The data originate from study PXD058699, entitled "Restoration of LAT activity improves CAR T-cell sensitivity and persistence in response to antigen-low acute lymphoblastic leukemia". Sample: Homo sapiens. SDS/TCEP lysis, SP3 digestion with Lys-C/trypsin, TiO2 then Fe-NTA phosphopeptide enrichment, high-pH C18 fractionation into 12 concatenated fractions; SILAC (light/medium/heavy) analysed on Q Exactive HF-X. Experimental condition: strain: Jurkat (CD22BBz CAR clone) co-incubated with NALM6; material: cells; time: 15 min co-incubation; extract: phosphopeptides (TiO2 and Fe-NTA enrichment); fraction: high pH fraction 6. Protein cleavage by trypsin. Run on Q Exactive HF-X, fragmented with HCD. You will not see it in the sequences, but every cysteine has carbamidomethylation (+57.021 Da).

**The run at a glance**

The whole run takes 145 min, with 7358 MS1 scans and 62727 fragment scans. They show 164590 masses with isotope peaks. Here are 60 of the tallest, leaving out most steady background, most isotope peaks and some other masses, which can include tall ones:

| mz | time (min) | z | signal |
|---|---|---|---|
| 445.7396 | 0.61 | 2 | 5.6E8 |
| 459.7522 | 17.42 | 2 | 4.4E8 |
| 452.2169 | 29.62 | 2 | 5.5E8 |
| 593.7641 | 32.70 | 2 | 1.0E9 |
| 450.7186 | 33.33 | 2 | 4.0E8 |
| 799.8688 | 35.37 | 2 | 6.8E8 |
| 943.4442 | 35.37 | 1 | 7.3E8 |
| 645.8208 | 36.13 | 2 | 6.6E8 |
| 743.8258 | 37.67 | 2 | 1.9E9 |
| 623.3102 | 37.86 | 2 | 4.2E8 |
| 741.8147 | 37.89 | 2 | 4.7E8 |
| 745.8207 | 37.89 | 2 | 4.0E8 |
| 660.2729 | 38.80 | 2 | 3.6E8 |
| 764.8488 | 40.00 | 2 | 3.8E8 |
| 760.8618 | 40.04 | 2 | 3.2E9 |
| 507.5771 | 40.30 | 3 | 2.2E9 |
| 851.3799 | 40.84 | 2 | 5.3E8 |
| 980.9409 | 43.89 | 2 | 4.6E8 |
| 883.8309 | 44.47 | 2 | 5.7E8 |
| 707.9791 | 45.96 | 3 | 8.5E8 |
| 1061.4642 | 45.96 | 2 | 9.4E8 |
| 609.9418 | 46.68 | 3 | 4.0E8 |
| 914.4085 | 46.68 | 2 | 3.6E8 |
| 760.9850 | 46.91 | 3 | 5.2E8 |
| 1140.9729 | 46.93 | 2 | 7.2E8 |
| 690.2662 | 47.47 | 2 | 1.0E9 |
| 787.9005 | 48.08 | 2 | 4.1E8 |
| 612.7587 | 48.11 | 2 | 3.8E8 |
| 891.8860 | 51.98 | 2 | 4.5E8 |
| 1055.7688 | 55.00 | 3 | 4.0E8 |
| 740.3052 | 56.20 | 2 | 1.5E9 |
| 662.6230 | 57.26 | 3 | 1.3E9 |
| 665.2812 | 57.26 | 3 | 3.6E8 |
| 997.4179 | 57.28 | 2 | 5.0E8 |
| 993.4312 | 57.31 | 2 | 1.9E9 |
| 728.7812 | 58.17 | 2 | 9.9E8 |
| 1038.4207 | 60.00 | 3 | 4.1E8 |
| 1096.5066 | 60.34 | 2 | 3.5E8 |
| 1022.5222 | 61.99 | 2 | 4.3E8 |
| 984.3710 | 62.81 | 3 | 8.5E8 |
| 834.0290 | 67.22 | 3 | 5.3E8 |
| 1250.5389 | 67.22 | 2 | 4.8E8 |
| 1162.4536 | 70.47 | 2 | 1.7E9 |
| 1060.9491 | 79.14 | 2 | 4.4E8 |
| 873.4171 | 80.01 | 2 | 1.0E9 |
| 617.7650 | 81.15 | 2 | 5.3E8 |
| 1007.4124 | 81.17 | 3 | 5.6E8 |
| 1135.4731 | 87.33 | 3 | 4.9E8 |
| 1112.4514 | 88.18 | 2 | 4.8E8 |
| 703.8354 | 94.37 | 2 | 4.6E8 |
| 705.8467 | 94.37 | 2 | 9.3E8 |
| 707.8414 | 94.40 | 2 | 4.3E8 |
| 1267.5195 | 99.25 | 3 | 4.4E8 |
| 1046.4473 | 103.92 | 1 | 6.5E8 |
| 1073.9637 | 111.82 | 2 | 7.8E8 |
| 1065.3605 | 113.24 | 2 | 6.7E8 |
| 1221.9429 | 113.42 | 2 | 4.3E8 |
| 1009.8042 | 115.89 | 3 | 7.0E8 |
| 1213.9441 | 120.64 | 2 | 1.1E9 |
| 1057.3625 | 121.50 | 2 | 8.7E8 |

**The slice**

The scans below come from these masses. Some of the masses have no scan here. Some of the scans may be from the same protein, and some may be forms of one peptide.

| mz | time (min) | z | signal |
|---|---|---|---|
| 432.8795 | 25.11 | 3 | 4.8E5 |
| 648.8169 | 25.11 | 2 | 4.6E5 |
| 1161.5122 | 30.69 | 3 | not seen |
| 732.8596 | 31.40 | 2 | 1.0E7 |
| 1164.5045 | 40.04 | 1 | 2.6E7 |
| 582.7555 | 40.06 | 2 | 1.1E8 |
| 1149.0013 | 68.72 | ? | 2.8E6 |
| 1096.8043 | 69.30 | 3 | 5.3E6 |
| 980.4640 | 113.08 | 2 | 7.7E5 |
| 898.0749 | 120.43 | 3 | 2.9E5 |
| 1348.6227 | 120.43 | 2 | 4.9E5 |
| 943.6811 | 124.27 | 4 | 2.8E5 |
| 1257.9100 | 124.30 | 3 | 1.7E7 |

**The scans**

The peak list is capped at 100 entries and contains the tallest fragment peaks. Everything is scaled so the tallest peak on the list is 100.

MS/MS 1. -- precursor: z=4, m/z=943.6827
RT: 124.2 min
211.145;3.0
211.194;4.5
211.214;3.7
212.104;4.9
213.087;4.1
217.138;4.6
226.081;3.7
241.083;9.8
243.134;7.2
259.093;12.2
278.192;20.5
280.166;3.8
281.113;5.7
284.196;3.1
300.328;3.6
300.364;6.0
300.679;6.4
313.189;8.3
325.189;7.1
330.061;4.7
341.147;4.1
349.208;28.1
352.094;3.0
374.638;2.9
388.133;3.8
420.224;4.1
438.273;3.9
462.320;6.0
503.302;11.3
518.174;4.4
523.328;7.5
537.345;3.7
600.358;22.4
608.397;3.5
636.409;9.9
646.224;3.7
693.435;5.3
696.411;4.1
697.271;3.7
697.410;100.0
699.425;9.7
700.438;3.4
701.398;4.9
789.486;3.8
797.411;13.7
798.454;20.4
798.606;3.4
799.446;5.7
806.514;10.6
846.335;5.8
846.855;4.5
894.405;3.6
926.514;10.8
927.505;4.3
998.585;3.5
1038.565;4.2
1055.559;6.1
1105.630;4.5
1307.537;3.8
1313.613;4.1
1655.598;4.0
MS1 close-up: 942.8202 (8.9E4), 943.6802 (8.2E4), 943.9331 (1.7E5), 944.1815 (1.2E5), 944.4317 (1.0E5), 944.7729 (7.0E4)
Ions assigned:
278.192 → y2
503.302 → y4
600.358 → y5
300.679 → y5^2
697.410 → y6
349.208 → y6^2
798.454 → y7
926.514 → y8
1055.559 → y9
313.189 → b3
523.328 → b5
636.409 → b6
693.435 → b7
806.514 → b8
789.486 → b8-17
211.145 → internal-PL
212.104 → internal-NP
241.083 → internal-EE-18
259.093 → internal-EE
284.196 → internal-LIG
325.189 → internal-NPL
388.133 → internal-EEE
420.224 → internal-PPPQ
438.273 → internal-NPLI
ID: VVNPLIGLLGEYGGDS[Phospho]DYEEEEEEEQTPPPQPR[Label:13C(6)] 55% / VVNPLIGLLGEY[Phospho]GGDSDYEEEEEEEQTPPPQPR[Label:13C(6)] 15% / VVNPLIGLLGEYGGDSDY[Phospho]EEEEEEEQTPPPQPR[Label:13C(6)] 15%
The doubt is over which residue is modified.
Protein: RNA-binding protein 6 (RBM6, P78332)

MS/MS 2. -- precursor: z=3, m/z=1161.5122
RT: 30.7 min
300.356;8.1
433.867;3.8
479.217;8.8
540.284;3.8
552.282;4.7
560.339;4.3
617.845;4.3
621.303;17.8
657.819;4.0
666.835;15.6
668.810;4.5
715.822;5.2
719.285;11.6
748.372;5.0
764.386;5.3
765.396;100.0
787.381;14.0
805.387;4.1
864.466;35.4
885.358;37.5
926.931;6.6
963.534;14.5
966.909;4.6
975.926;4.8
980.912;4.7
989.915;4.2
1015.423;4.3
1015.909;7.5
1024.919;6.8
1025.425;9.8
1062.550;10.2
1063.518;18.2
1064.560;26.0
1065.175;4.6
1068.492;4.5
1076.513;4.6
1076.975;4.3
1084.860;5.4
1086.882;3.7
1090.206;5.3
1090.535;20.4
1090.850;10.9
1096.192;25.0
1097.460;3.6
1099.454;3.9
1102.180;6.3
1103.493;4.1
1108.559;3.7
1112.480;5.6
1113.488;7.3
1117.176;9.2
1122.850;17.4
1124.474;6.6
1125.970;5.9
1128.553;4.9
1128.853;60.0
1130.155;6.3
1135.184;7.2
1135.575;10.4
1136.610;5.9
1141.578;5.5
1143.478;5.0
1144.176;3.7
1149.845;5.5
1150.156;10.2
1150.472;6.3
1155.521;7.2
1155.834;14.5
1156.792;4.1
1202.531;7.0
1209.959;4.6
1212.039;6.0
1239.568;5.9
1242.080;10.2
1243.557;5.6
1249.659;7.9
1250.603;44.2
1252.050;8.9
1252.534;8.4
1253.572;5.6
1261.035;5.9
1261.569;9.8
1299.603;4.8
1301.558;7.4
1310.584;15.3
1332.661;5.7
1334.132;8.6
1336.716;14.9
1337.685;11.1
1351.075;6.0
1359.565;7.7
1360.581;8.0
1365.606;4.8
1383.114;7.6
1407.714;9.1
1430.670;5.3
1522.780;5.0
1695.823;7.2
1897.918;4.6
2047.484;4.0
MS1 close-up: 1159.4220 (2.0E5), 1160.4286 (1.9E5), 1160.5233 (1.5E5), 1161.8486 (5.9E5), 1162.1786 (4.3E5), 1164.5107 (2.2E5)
Ions assigned:
540.284 → y5
765.396 → y7
864.466 → y8
963.534 → y9
1064.560 → y10
1249.659 → y12
1336.716 → y13
1407.714 → y14
1695.823 → y17
1250.603 → y25^2
1103.493 → y31^3
552.282 → b5
719.285 → b6
1209.959 → b23^2
1359.565 → b26^2
748.372 → y7-17
1242.080 → y25-17^2
621.303 → b6-98
885.358 → b8-98
1024.919 → b20-98^2
1261.035 → b25-98^2
1310.584 → b26-98^2
1351.075 → b26-17^2
1128.853 → p-98^3
1155.521 → p-18^3
1155.834 → p-17^3
1025.425 → b20-98^2 isotope
ID: SSSQR[Label:13C(6)]S[Phospho]PS[Phospho]PGPNHTSNSSNASNATVVPQNSSAR[Label:13C(6)] 65% / S[Phospho]SSQR[Label:13C(6)]SPS[Phospho]PGPNHTSNSSNASNATVVPQNSSAR[Label:13C(6)] 10% / none of these 25%
The doubt is over which residue is modified.
Protein: WW domain-containing adapter protein with coiled-coil (WAC, Q9BTA9), if the peptide is right

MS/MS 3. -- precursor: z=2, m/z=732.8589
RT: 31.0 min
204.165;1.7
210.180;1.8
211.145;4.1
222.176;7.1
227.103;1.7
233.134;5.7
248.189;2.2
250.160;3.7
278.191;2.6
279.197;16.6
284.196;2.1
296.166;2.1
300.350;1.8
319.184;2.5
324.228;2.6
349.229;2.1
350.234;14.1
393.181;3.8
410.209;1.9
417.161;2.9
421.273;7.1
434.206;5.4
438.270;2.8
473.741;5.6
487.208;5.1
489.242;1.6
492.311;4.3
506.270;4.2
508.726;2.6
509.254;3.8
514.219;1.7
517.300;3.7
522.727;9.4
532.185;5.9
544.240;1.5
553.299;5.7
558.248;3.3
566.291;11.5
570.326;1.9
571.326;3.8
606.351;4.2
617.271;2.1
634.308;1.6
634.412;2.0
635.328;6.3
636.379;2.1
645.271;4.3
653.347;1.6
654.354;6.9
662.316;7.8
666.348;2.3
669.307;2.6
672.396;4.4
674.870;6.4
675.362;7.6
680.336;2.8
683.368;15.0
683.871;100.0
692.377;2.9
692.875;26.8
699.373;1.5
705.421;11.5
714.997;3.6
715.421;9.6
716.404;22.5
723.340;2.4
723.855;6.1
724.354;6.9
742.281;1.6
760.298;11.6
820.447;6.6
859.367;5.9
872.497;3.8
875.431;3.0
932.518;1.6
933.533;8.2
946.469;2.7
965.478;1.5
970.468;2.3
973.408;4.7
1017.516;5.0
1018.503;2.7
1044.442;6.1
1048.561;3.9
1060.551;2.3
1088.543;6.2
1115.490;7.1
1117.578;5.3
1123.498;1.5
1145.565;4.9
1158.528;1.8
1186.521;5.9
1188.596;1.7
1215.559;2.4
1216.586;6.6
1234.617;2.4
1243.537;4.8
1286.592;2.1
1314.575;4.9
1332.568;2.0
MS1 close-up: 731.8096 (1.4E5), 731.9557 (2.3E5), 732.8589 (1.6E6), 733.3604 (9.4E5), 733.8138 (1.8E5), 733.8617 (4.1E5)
Ions assigned: nothing assigned
ID: unknown

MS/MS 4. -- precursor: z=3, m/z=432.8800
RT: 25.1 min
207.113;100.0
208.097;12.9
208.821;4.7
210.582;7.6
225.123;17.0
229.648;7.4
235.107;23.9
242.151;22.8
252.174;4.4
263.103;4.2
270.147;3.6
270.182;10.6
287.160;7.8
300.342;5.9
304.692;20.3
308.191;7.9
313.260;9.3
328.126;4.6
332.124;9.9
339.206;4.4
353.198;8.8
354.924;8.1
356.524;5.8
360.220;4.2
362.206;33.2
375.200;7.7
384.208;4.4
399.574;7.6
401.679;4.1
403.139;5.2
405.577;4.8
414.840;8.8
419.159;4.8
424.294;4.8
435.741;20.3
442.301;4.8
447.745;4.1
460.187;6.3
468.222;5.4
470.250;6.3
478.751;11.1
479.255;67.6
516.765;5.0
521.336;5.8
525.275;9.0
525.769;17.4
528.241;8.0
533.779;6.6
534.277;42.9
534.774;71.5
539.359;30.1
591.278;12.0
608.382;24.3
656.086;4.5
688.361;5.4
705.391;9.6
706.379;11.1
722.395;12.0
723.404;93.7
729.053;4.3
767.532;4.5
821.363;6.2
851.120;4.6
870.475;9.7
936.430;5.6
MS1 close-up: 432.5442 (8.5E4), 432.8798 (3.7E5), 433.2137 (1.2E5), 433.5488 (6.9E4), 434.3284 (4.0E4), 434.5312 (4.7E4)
Ions assigned:
313.260 → y2
442.301 → y3
539.359 → y4
270.182 → y4^2
528.241 → y8^2
242.151 → b2
591.278 → b5
424.294 → y3-18
608.382 → y5-98
304.692 → y5-98^2
723.404 → y6-98
362.206 → y6-98^2
870.475 → y7-98
435.741 → y7-98^2
479.255 → y8-98^2
225.123 → b2-17
207.113 → internal-SF-28
235.107 → internal-SF
263.103 → internal-FD
ID: LQSFDS[Phospho]PER[Label:13C(6)]K[Label:2H(4)] 99%
Protein: RNA-binding protein 6 (RBM6, P78332)

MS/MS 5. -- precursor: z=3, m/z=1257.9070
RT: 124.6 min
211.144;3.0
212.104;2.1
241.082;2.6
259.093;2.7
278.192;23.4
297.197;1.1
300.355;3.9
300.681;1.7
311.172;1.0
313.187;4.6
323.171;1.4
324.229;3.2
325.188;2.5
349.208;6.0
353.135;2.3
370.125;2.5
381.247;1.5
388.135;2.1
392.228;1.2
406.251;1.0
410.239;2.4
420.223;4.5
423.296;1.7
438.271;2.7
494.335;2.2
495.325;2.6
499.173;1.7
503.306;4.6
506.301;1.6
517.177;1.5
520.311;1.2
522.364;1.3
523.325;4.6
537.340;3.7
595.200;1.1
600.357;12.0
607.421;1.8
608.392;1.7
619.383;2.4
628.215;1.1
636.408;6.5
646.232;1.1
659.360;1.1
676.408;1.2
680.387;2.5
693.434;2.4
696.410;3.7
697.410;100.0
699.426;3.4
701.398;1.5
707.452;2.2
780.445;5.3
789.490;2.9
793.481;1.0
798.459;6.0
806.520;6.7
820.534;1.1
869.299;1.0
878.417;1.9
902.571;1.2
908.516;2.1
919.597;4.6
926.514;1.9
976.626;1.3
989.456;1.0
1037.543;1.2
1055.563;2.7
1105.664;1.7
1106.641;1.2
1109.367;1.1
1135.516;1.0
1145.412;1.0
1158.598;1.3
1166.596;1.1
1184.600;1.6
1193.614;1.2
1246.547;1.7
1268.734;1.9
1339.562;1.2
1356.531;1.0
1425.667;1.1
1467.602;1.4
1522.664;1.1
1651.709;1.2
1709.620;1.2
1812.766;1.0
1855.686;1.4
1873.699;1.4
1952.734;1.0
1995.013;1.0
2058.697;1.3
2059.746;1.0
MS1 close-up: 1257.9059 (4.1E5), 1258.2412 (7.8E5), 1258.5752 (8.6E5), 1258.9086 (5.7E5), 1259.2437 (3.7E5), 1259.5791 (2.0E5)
Ions assigned:
278.192 → y2
406.251 → y3
503.306 → y4
600.357 → y5
300.681 → y5^2
697.410 → y6
349.208 → y6^2
798.459 → y7
926.514 → y8
1055.563 → y9
1184.600 → y10
313.187 → b3
410.239 → b4
523.325 → b5
636.408 → b6
693.434 → b7
806.520 → b8
919.597 → b9
976.626 → b10
1105.664 → b11
1268.734 → b12
680.387 → y6-17
780.445 → y7-18
1037.543 → y9-18
1166.596 → y10-18
1425.667 → y12-17
392.228 → b4-18
506.301 → b5-17
619.383 → b6-17
676.408 → b7-17
789.490 → b8-17
902.571 → b9-17
211.144 → internal-PL
212.104 → internal-NP
241.082 → internal-EE-18
259.093 → internal-EE
311.172 → internal-VNP
323.171 → internal-PPQ
324.229 → internal-PLI
325.188 → internal-NPL
370.125 → internal-EEE-18
381.247 → internal-PLIG
388.135 → internal-EEE
420.223 → internal-PPPQ
438.271 → internal-NPLI
494.335 → internal-PLIGL
517.177 → internal-EEEE
607.421 → internal-PLIGLL
ID: VVNPLIGLLGEYGGDS[Phospho]DYEEEEEEEQTPPPQPR[Label:13C(6)] 70% / VVNPLIGLLGEYGGDSDY[Phospho]EEEEEEEQTPPPQPR[Label:13C(6)] 15% / VVNPLIGLLGEYGGDSDYEEEEEEEQT[Phospho]PPPQPR[Label:13C(6)] 10%
The doubt is over which residue is modified.
Protein: RNA-binding protein 6 (RBM6, P78332)

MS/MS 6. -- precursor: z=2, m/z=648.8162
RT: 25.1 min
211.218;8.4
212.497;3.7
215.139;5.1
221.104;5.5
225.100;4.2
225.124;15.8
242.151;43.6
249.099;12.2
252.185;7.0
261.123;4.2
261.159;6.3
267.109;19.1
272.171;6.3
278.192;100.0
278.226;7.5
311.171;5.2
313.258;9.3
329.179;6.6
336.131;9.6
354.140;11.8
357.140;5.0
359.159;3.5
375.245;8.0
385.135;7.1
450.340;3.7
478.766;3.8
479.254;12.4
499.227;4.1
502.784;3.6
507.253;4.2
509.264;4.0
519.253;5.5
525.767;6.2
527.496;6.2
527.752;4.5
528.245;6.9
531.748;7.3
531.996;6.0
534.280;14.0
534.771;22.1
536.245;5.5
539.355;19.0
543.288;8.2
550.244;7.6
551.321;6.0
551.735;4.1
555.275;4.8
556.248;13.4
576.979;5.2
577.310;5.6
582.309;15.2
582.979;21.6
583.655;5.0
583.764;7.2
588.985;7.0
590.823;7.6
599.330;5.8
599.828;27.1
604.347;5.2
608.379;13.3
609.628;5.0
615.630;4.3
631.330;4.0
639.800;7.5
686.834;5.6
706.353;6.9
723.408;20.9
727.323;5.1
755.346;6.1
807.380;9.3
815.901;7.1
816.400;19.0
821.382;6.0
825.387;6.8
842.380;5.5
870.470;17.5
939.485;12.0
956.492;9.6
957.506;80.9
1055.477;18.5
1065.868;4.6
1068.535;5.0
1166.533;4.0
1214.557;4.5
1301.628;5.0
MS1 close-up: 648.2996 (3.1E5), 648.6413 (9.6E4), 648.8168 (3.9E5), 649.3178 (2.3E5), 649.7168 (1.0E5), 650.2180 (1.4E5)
The same neutral mass as scan 4, in a different charge state and at about the same time. Shared peaks include that scan's b2, y2, y4 and y8^2.
Ions assigned:
313.258 → y2
539.355 → y4
706.353 → y5
821.382 → y6
1055.477 → y8
528.245 → y8^2
242.151 → b2
329.179 → b3
608.379 → y5-98
723.408 → y6-98
870.470 → y7-98
957.506 → y8-98
479.254 → y8-98^2
1166.533 → y9-17
543.288 → y9-98^2
583.764 → y9-17^2
225.124 → b2-17
311.171 → b3-18
599.828 → p-98^2
639.800 → p-18^2
ID: LQSFDS[Phospho]PER[Label:13C(6)]K[Label:2H(4)] 99%
Protein: RNA-binding protein 6 (RBM6, P78332)

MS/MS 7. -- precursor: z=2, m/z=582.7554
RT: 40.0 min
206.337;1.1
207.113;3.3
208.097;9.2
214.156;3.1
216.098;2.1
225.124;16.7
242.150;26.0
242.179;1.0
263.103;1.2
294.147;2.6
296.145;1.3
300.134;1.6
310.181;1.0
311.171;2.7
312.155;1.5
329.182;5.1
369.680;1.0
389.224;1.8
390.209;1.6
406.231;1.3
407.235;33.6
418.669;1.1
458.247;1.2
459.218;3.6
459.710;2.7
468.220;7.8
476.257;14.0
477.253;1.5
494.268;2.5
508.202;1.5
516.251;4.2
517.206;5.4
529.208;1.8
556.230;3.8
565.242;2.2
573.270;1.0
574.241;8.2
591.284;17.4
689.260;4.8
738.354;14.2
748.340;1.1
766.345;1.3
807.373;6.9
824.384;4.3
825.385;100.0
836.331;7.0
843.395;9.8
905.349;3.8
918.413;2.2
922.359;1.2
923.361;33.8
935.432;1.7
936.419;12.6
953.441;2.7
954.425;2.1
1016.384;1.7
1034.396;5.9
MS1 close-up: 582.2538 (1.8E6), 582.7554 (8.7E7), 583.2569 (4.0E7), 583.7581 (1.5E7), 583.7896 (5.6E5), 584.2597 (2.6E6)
Relative to scan 6, this peptide measures about 132.12 Da lighter. The peaks in common include that scan's b2 and b3. Moved by the same mass: scan 6's y4 to 407.235 (y3 here), y5 to 574.241 (y4 here), y6 to 689.260 (y5 here), y8 to 923.361 (y7 here).
Ions assigned:
310.181 → y2
407.235 → y3
574.241 → y4
689.260 → y5
836.331 → y6
418.669 → y6^2
923.361 → y7
242.150 → b2
329.182 → b3
476.257 → b4
591.284 → b5
389.224 → y3-18
390.209 → y3-17
296.145 → y5-98^2
738.354 → y6-98
369.680 → y6-98^2
825.385 → y7-98
905.349 → y7-18
953.441 → y8-98
1034.396 → y8-17
517.206 → y8-18^2
225.124 → b2-17
311.171 → b3-18
312.155 → b3-17
573.270 → b5-18
214.156 → a2
216.098 → internal-QS
263.103 → internal-FD
ID: LQSFDS[Phospho]PER[Label:13C(6)] 99%
Protein: RNA-binding protein 6 (RBM6, P78332)

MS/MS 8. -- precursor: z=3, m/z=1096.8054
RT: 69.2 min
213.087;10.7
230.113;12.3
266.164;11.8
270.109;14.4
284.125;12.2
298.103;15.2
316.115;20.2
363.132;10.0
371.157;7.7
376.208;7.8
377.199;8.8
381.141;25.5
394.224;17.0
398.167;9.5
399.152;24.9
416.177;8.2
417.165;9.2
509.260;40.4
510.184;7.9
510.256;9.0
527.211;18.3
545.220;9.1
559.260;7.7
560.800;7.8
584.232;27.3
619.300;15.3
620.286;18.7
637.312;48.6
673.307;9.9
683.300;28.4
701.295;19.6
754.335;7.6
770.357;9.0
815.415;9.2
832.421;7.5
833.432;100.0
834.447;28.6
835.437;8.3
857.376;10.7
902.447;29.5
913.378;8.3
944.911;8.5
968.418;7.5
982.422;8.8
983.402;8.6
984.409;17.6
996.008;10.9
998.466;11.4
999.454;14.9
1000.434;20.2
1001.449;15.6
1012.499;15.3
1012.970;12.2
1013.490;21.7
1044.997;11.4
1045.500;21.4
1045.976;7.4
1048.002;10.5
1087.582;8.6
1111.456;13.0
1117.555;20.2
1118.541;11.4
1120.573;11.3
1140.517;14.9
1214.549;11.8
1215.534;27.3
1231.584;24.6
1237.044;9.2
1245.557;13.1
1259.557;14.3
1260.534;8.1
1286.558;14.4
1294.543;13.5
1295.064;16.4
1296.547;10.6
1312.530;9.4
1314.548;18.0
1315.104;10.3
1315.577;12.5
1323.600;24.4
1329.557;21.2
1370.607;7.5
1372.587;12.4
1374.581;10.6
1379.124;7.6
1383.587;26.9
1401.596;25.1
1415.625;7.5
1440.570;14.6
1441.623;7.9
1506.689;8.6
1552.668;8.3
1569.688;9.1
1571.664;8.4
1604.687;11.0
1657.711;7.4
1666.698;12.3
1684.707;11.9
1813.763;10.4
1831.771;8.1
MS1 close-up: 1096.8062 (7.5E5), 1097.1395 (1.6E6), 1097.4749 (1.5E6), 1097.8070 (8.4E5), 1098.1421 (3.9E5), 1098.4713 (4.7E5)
Ions assigned:
266.164 → y2
394.224 → y3
509.260 → y4
637.312 → y5
833.432 → y7
1000.434 → y8
1215.534 → y10
1329.557 → y11
1604.687 → y13
1294.543 → y22^2
1372.587 → y24^2
316.115 → b3
417.165 → b4
545.220 → b5
1314.548 → b12
1401.596 → b13
701.295 → b13^2
1569.688 → b15
1684.707 → b16
1831.771 → b17
376.208 → y3-18
377.199 → y3-17
619.300 → y5-18
620.286 → y5-17
815.415 → y7-18
902.447 → y8-98
982.422 → y8-18
983.402 → y8-17
1111.456 → y9-17
1117.555 → y10-98
1231.584 → y11-98
1312.530 → y11-17
1440.570 → y12-17
1506.689 → y13-98
1245.557 → y22-98^2
1323.600 → y24-98^2
1571.664 → y28-17^2
298.103 → b3-18
399.152 → b4-18
527.211 → b5-18
584.232 → b6-18
683.300 → b7-18
754.335 → b8-18
1296.547 → b12-18
1383.587 → b13-18
1552.668 → b15-17
1666.698 → b16-18
1813.763 → b17-18
1286.558 → a12
230.113 → internal-TQ
284.125 → internal-PAD
371.157 → internal-SPAD
416.177 → internal-GETQ
ID: EGETQGVAFEHESPADFQNSQS[Phospho]PVQDQDK[Label:2H(4)] 99%
Protein: RNA-binding protein 6 (RBM6, P78332)

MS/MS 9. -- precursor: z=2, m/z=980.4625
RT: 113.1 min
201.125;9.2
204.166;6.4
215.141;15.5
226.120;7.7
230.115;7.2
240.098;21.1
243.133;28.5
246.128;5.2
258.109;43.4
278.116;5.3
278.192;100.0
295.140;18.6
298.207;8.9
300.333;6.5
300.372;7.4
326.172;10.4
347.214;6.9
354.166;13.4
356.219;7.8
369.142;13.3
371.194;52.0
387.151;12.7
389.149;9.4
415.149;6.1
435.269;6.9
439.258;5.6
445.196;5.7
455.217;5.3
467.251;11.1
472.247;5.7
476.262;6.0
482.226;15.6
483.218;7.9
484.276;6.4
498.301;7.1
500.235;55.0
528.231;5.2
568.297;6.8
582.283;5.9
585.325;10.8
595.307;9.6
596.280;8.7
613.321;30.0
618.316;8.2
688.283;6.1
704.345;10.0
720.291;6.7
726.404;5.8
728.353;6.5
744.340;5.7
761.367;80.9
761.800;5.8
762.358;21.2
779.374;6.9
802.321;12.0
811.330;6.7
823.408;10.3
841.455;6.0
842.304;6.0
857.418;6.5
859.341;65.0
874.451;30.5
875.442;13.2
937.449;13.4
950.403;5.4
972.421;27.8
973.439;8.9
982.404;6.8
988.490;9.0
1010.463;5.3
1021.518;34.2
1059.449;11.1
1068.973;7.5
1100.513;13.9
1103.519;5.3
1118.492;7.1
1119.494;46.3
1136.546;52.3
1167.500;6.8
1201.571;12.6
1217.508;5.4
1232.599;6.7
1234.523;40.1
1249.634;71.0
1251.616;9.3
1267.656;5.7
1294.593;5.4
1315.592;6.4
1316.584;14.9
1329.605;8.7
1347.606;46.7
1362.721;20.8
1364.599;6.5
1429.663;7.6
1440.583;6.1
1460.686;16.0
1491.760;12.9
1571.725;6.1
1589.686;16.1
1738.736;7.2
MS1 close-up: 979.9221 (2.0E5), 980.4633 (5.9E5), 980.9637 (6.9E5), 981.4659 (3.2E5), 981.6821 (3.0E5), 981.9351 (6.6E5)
Ions assigned:
278.192 → y2
445.196 → y3
688.283 → y5
802.321 → y6
859.341 → y7
972.421 → y8
1119.494 → y9
1234.523 → y10
1347.606 → y11
1460.686 → y12
243.133 → b2
371.194 → b3
500.235 → b4
613.321 → b5
726.404 → b6
988.490 → b8
347.214 → y3-98
476.262 → y4-98
704.345 → y6-98
761.367 → y7-98
842.304 → y7-17
874.451 → y8-98
1021.518 → y9-98
1136.546 → y10-98
1217.508 → y10-17
1249.634 → y11-98
1329.605 → y11-18
1362.721 → y12-98
1491.760 → y13-98
1571.725 → y13-18
354.166 → b3-17
482.226 → b4-18
595.307 → b5-18
215.141 → a2
585.325 → a5
230.115 → internal-EQ-28
240.098 → internal-EQ-18
258.109 → internal-EQ
356.219 → internal-EIL
369.142 → internal-EQE-18
387.151 → internal-EQE
484.276 → internal-QEIL
ID: LEQEILDFIGNNES[Phospho]PR[Label:13C(6)] 99%
Protein: R3H domain-containing protein 1 (R3HDM1, Q15032)

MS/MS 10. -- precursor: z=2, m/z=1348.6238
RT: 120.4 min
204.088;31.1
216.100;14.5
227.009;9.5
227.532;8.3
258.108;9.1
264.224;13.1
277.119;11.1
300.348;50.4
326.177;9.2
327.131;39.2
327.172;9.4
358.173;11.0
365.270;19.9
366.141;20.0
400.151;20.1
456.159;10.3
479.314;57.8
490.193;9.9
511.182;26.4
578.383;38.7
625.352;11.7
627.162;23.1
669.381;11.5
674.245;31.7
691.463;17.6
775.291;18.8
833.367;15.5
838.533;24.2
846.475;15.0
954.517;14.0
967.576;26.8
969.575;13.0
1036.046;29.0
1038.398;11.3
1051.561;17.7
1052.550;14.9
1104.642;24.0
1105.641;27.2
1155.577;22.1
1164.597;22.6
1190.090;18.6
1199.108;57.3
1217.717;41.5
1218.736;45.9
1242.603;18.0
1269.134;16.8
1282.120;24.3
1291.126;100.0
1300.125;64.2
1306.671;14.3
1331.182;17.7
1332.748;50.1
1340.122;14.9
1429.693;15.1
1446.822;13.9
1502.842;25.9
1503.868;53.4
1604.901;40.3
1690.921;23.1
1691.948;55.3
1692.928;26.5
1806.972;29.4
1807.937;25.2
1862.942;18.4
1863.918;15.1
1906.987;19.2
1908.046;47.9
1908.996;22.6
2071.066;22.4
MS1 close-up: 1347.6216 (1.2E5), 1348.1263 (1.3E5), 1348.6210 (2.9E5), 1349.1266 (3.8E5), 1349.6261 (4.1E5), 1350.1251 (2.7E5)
Ions assigned:
264.224 → y2
365.270 → y3
479.314 → y4
578.383 → y5
691.463 → y6
838.533 → y7
967.576 → y8
1104.642 → y9
1217.717 → y10
1332.748 → y11
1502.842 → y13
1690.921 → y15
1906.987 → y17
1291.126 → y22^2
627.162 → b5
1155.577 → y20-17^2
1282.120 → y22-18^2
400.151 → b4-98
1340.122 → p-17^2
1105.641 → y9 isotope
ID: DSS[Phospho]QEYTDSTGIDLHEFLVNTLK[Label:2H(4)] 50% / DS[Phospho]SQEYTDSTGIDLHEFLVNTLK[Label:2H(4)] 45%
The doubt is over which residue is modified.
Protein: R3H domain-containing protein 1 (R3HDM1, Q15032) (or a close relative)

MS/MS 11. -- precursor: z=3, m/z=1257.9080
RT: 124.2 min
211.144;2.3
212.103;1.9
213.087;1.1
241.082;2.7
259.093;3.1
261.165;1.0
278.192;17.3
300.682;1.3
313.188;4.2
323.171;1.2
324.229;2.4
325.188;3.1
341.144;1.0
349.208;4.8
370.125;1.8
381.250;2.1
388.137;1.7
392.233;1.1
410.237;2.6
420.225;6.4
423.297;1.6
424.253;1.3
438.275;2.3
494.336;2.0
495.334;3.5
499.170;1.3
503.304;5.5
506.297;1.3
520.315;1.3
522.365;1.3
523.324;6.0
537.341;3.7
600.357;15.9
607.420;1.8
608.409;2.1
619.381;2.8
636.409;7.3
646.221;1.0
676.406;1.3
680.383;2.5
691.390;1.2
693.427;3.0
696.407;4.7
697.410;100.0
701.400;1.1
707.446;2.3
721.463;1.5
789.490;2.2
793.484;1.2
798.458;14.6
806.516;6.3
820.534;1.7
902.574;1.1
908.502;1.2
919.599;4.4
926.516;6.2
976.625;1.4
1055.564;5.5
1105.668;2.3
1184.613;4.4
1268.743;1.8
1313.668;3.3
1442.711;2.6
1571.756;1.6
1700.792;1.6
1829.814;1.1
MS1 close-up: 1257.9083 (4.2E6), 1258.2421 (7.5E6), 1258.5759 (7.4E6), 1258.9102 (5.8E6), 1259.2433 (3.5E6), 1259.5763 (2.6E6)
Ions assigned:
278.192 → y2
503.304 → y4
600.357 → y5
300.682 → y5^2
697.410 → y6
349.208 → y6^2
798.458 → y7
926.516 → y8
1055.564 → y9
1184.613 → y10
1700.792 → y14
1829.814 → y15
313.188 → b3
410.237 → b4
523.324 → b5
636.409 → b6
693.427 → b7
806.516 → b8
919.599 → b9
976.625 → b10
1105.668 → b11
261.165 → y2-17
680.383 → y6-17
908.502 → y8-18
392.233 → b4-18
506.297 → b5-17
619.381 → b6-17
676.406 → b7-17
789.490 → b8-17
902.574 → b9-17
495.334 → a5
211.144 → internal-PL
212.103 → internal-NP
241.082 → internal-EE-18
259.093 → internal-EE
323.171 → internal-PPQ
324.229 → internal-PLI
325.188 → internal-NPL
370.125 → internal-EEE-18
381.250 → internal-PLIG
388.137 → internal-EEE
420.225 → internal-PPPQ
424.253 → internal-VNPL
438.275 → internal-NPLI
494.336 → internal-PLIGL
607.420 → internal-PLIGLL
ID: VVNPLIGLLGEYGGDS[Phospho]DYEEEEEEEQTPPPQPR[Label:13C(6)] 85% / VVNPLIGLLGEYGGDSDY[Phospho]EEEEEEEQTPPPQPR[Label:13C(6)] 5% / VVNPLIGLLGEY[Phospho]GGDSDYEEEEEEEQTPPPQPR[Label:13C(6)] 5%
The doubt is over which residue is modified.
Protein: RNA-binding protein 6 (RBM6, P78332)

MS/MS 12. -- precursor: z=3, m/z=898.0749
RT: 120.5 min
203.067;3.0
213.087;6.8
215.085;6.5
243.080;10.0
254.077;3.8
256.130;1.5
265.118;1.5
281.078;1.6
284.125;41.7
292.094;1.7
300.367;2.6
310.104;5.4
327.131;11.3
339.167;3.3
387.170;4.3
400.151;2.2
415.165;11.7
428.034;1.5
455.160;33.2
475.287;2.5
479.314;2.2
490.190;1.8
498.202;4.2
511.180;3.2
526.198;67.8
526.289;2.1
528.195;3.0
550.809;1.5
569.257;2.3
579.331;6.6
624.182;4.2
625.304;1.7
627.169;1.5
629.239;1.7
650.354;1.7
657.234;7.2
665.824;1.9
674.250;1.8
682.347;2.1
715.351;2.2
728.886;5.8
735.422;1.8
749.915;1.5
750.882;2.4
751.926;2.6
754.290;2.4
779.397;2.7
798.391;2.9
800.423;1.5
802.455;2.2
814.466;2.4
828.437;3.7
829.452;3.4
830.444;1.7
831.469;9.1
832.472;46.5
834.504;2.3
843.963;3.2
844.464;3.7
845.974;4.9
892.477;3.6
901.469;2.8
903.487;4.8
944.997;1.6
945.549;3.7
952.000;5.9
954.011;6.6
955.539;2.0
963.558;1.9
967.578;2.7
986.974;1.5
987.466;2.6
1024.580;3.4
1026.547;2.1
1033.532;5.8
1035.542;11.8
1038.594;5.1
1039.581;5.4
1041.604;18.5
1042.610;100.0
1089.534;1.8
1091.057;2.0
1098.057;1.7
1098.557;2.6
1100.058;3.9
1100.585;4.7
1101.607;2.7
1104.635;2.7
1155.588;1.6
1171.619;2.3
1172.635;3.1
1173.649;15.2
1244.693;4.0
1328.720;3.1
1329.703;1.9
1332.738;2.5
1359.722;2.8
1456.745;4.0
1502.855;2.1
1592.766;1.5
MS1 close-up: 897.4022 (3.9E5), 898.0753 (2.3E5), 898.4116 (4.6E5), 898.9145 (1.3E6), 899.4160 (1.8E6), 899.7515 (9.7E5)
Ions assigned:
475.287 → y4
834.504 → y7
963.558 → y8
550.809 → y9^2
1328.720 → y11
749.915 → y13^2
843.963 → y15^2
901.469 → y16^2
952.000 → y17^2
1033.532 → y18^2
1098.057 → y19^2
203.067 → b2
627.169 → b5
945.549 → y8-18
892.477 → y16-18^2
1089.534 → y19-17^2
400.151 → b4-98
844.464 → y15^2 isotope
1098.557 → y19^2 isotope
ID: DSS[Phospho]QEYTDSTGIDLHEFLVNTLK 85% / DS[Phospho]SQEYTDSTGIDLHEFLVNTLK 5%
The doubt is over which residue is modified.
Protein: R3H domain-containing protein 1 (R3HDM1, Q15032) (or a close relative)

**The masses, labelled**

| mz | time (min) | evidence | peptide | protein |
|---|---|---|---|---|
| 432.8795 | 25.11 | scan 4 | LQSFDS[Phospho]PER[Label:13C(6)]K[Label:2H(4)] | RBM6 |
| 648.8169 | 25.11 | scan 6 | LQSFDS[Phospho]PER[Label:13C(6)]K[Label:2H(4)] | RBM6 |
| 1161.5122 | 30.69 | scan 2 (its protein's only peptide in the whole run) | SSSQR[Label:13C(6)]S[Phospho]PS[Phospho]PGPNHTSNSSNASNATVVPQNSSAR[Label:13C(6)] (uncertain) | WAC, if the peptide is right (rests on one peptide) |
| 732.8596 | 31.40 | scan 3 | no label | - |
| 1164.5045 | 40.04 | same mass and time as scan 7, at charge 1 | LQSFDS[Phospho]PER[Label:13C(6)] | RBM6 |
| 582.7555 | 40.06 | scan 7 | LQSFDS[Phospho]PER[Label:13C(6)] | RBM6 |
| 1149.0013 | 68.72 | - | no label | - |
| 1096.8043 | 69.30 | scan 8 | EGETQGVAFEHESPADFQNSQS[Phospho]PVQDQDK[Label:2H(4)] | RBM6 |
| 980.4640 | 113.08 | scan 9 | LEQEILDFIGNNES[Phospho]PR[Label:13C(6)] | R3HDM1 |
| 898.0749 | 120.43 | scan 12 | DSS[Phospho]QEYTDSTGIDLHEFLVNTLK (site uncertain) | R3HDM1 (or a close relative) |
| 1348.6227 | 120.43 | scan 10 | DSS[Phospho]QEYTDSTGIDLHEFLVNTLK[Label:2H(4)] (site uncertain) | R3HDM1 (or a close relative) |
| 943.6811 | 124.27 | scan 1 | VVNPLIGLLGEYGGDS[Phospho]DYEEEEEEEQTPPPQPR[Label:13C(6)] (site uncertain) | RBM6 |
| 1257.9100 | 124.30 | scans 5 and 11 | VVNPLIGLLGEYGGDS[Phospho]DYEEEEEEEQTPPPQPR[Label:13C(6)] (site uncertain) | RBM6 |

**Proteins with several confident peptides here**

- Scans 1, 4, 5, 6, 7, 8 and 11: 4 peptides of RNA-binding protein 6 (RBM6, P78332). These scans cover residues 341-369, 897-929 and 1020-1029 of its 1123 residues.
- Scans 9, 10 and 12: 2 peptides of R3H domain-containing protein 1 (R3HDM1, Q15032). These scans cover residues 140-162 and 174-189 of its 1099 residues. 1 of the peptides could also come from a close relative.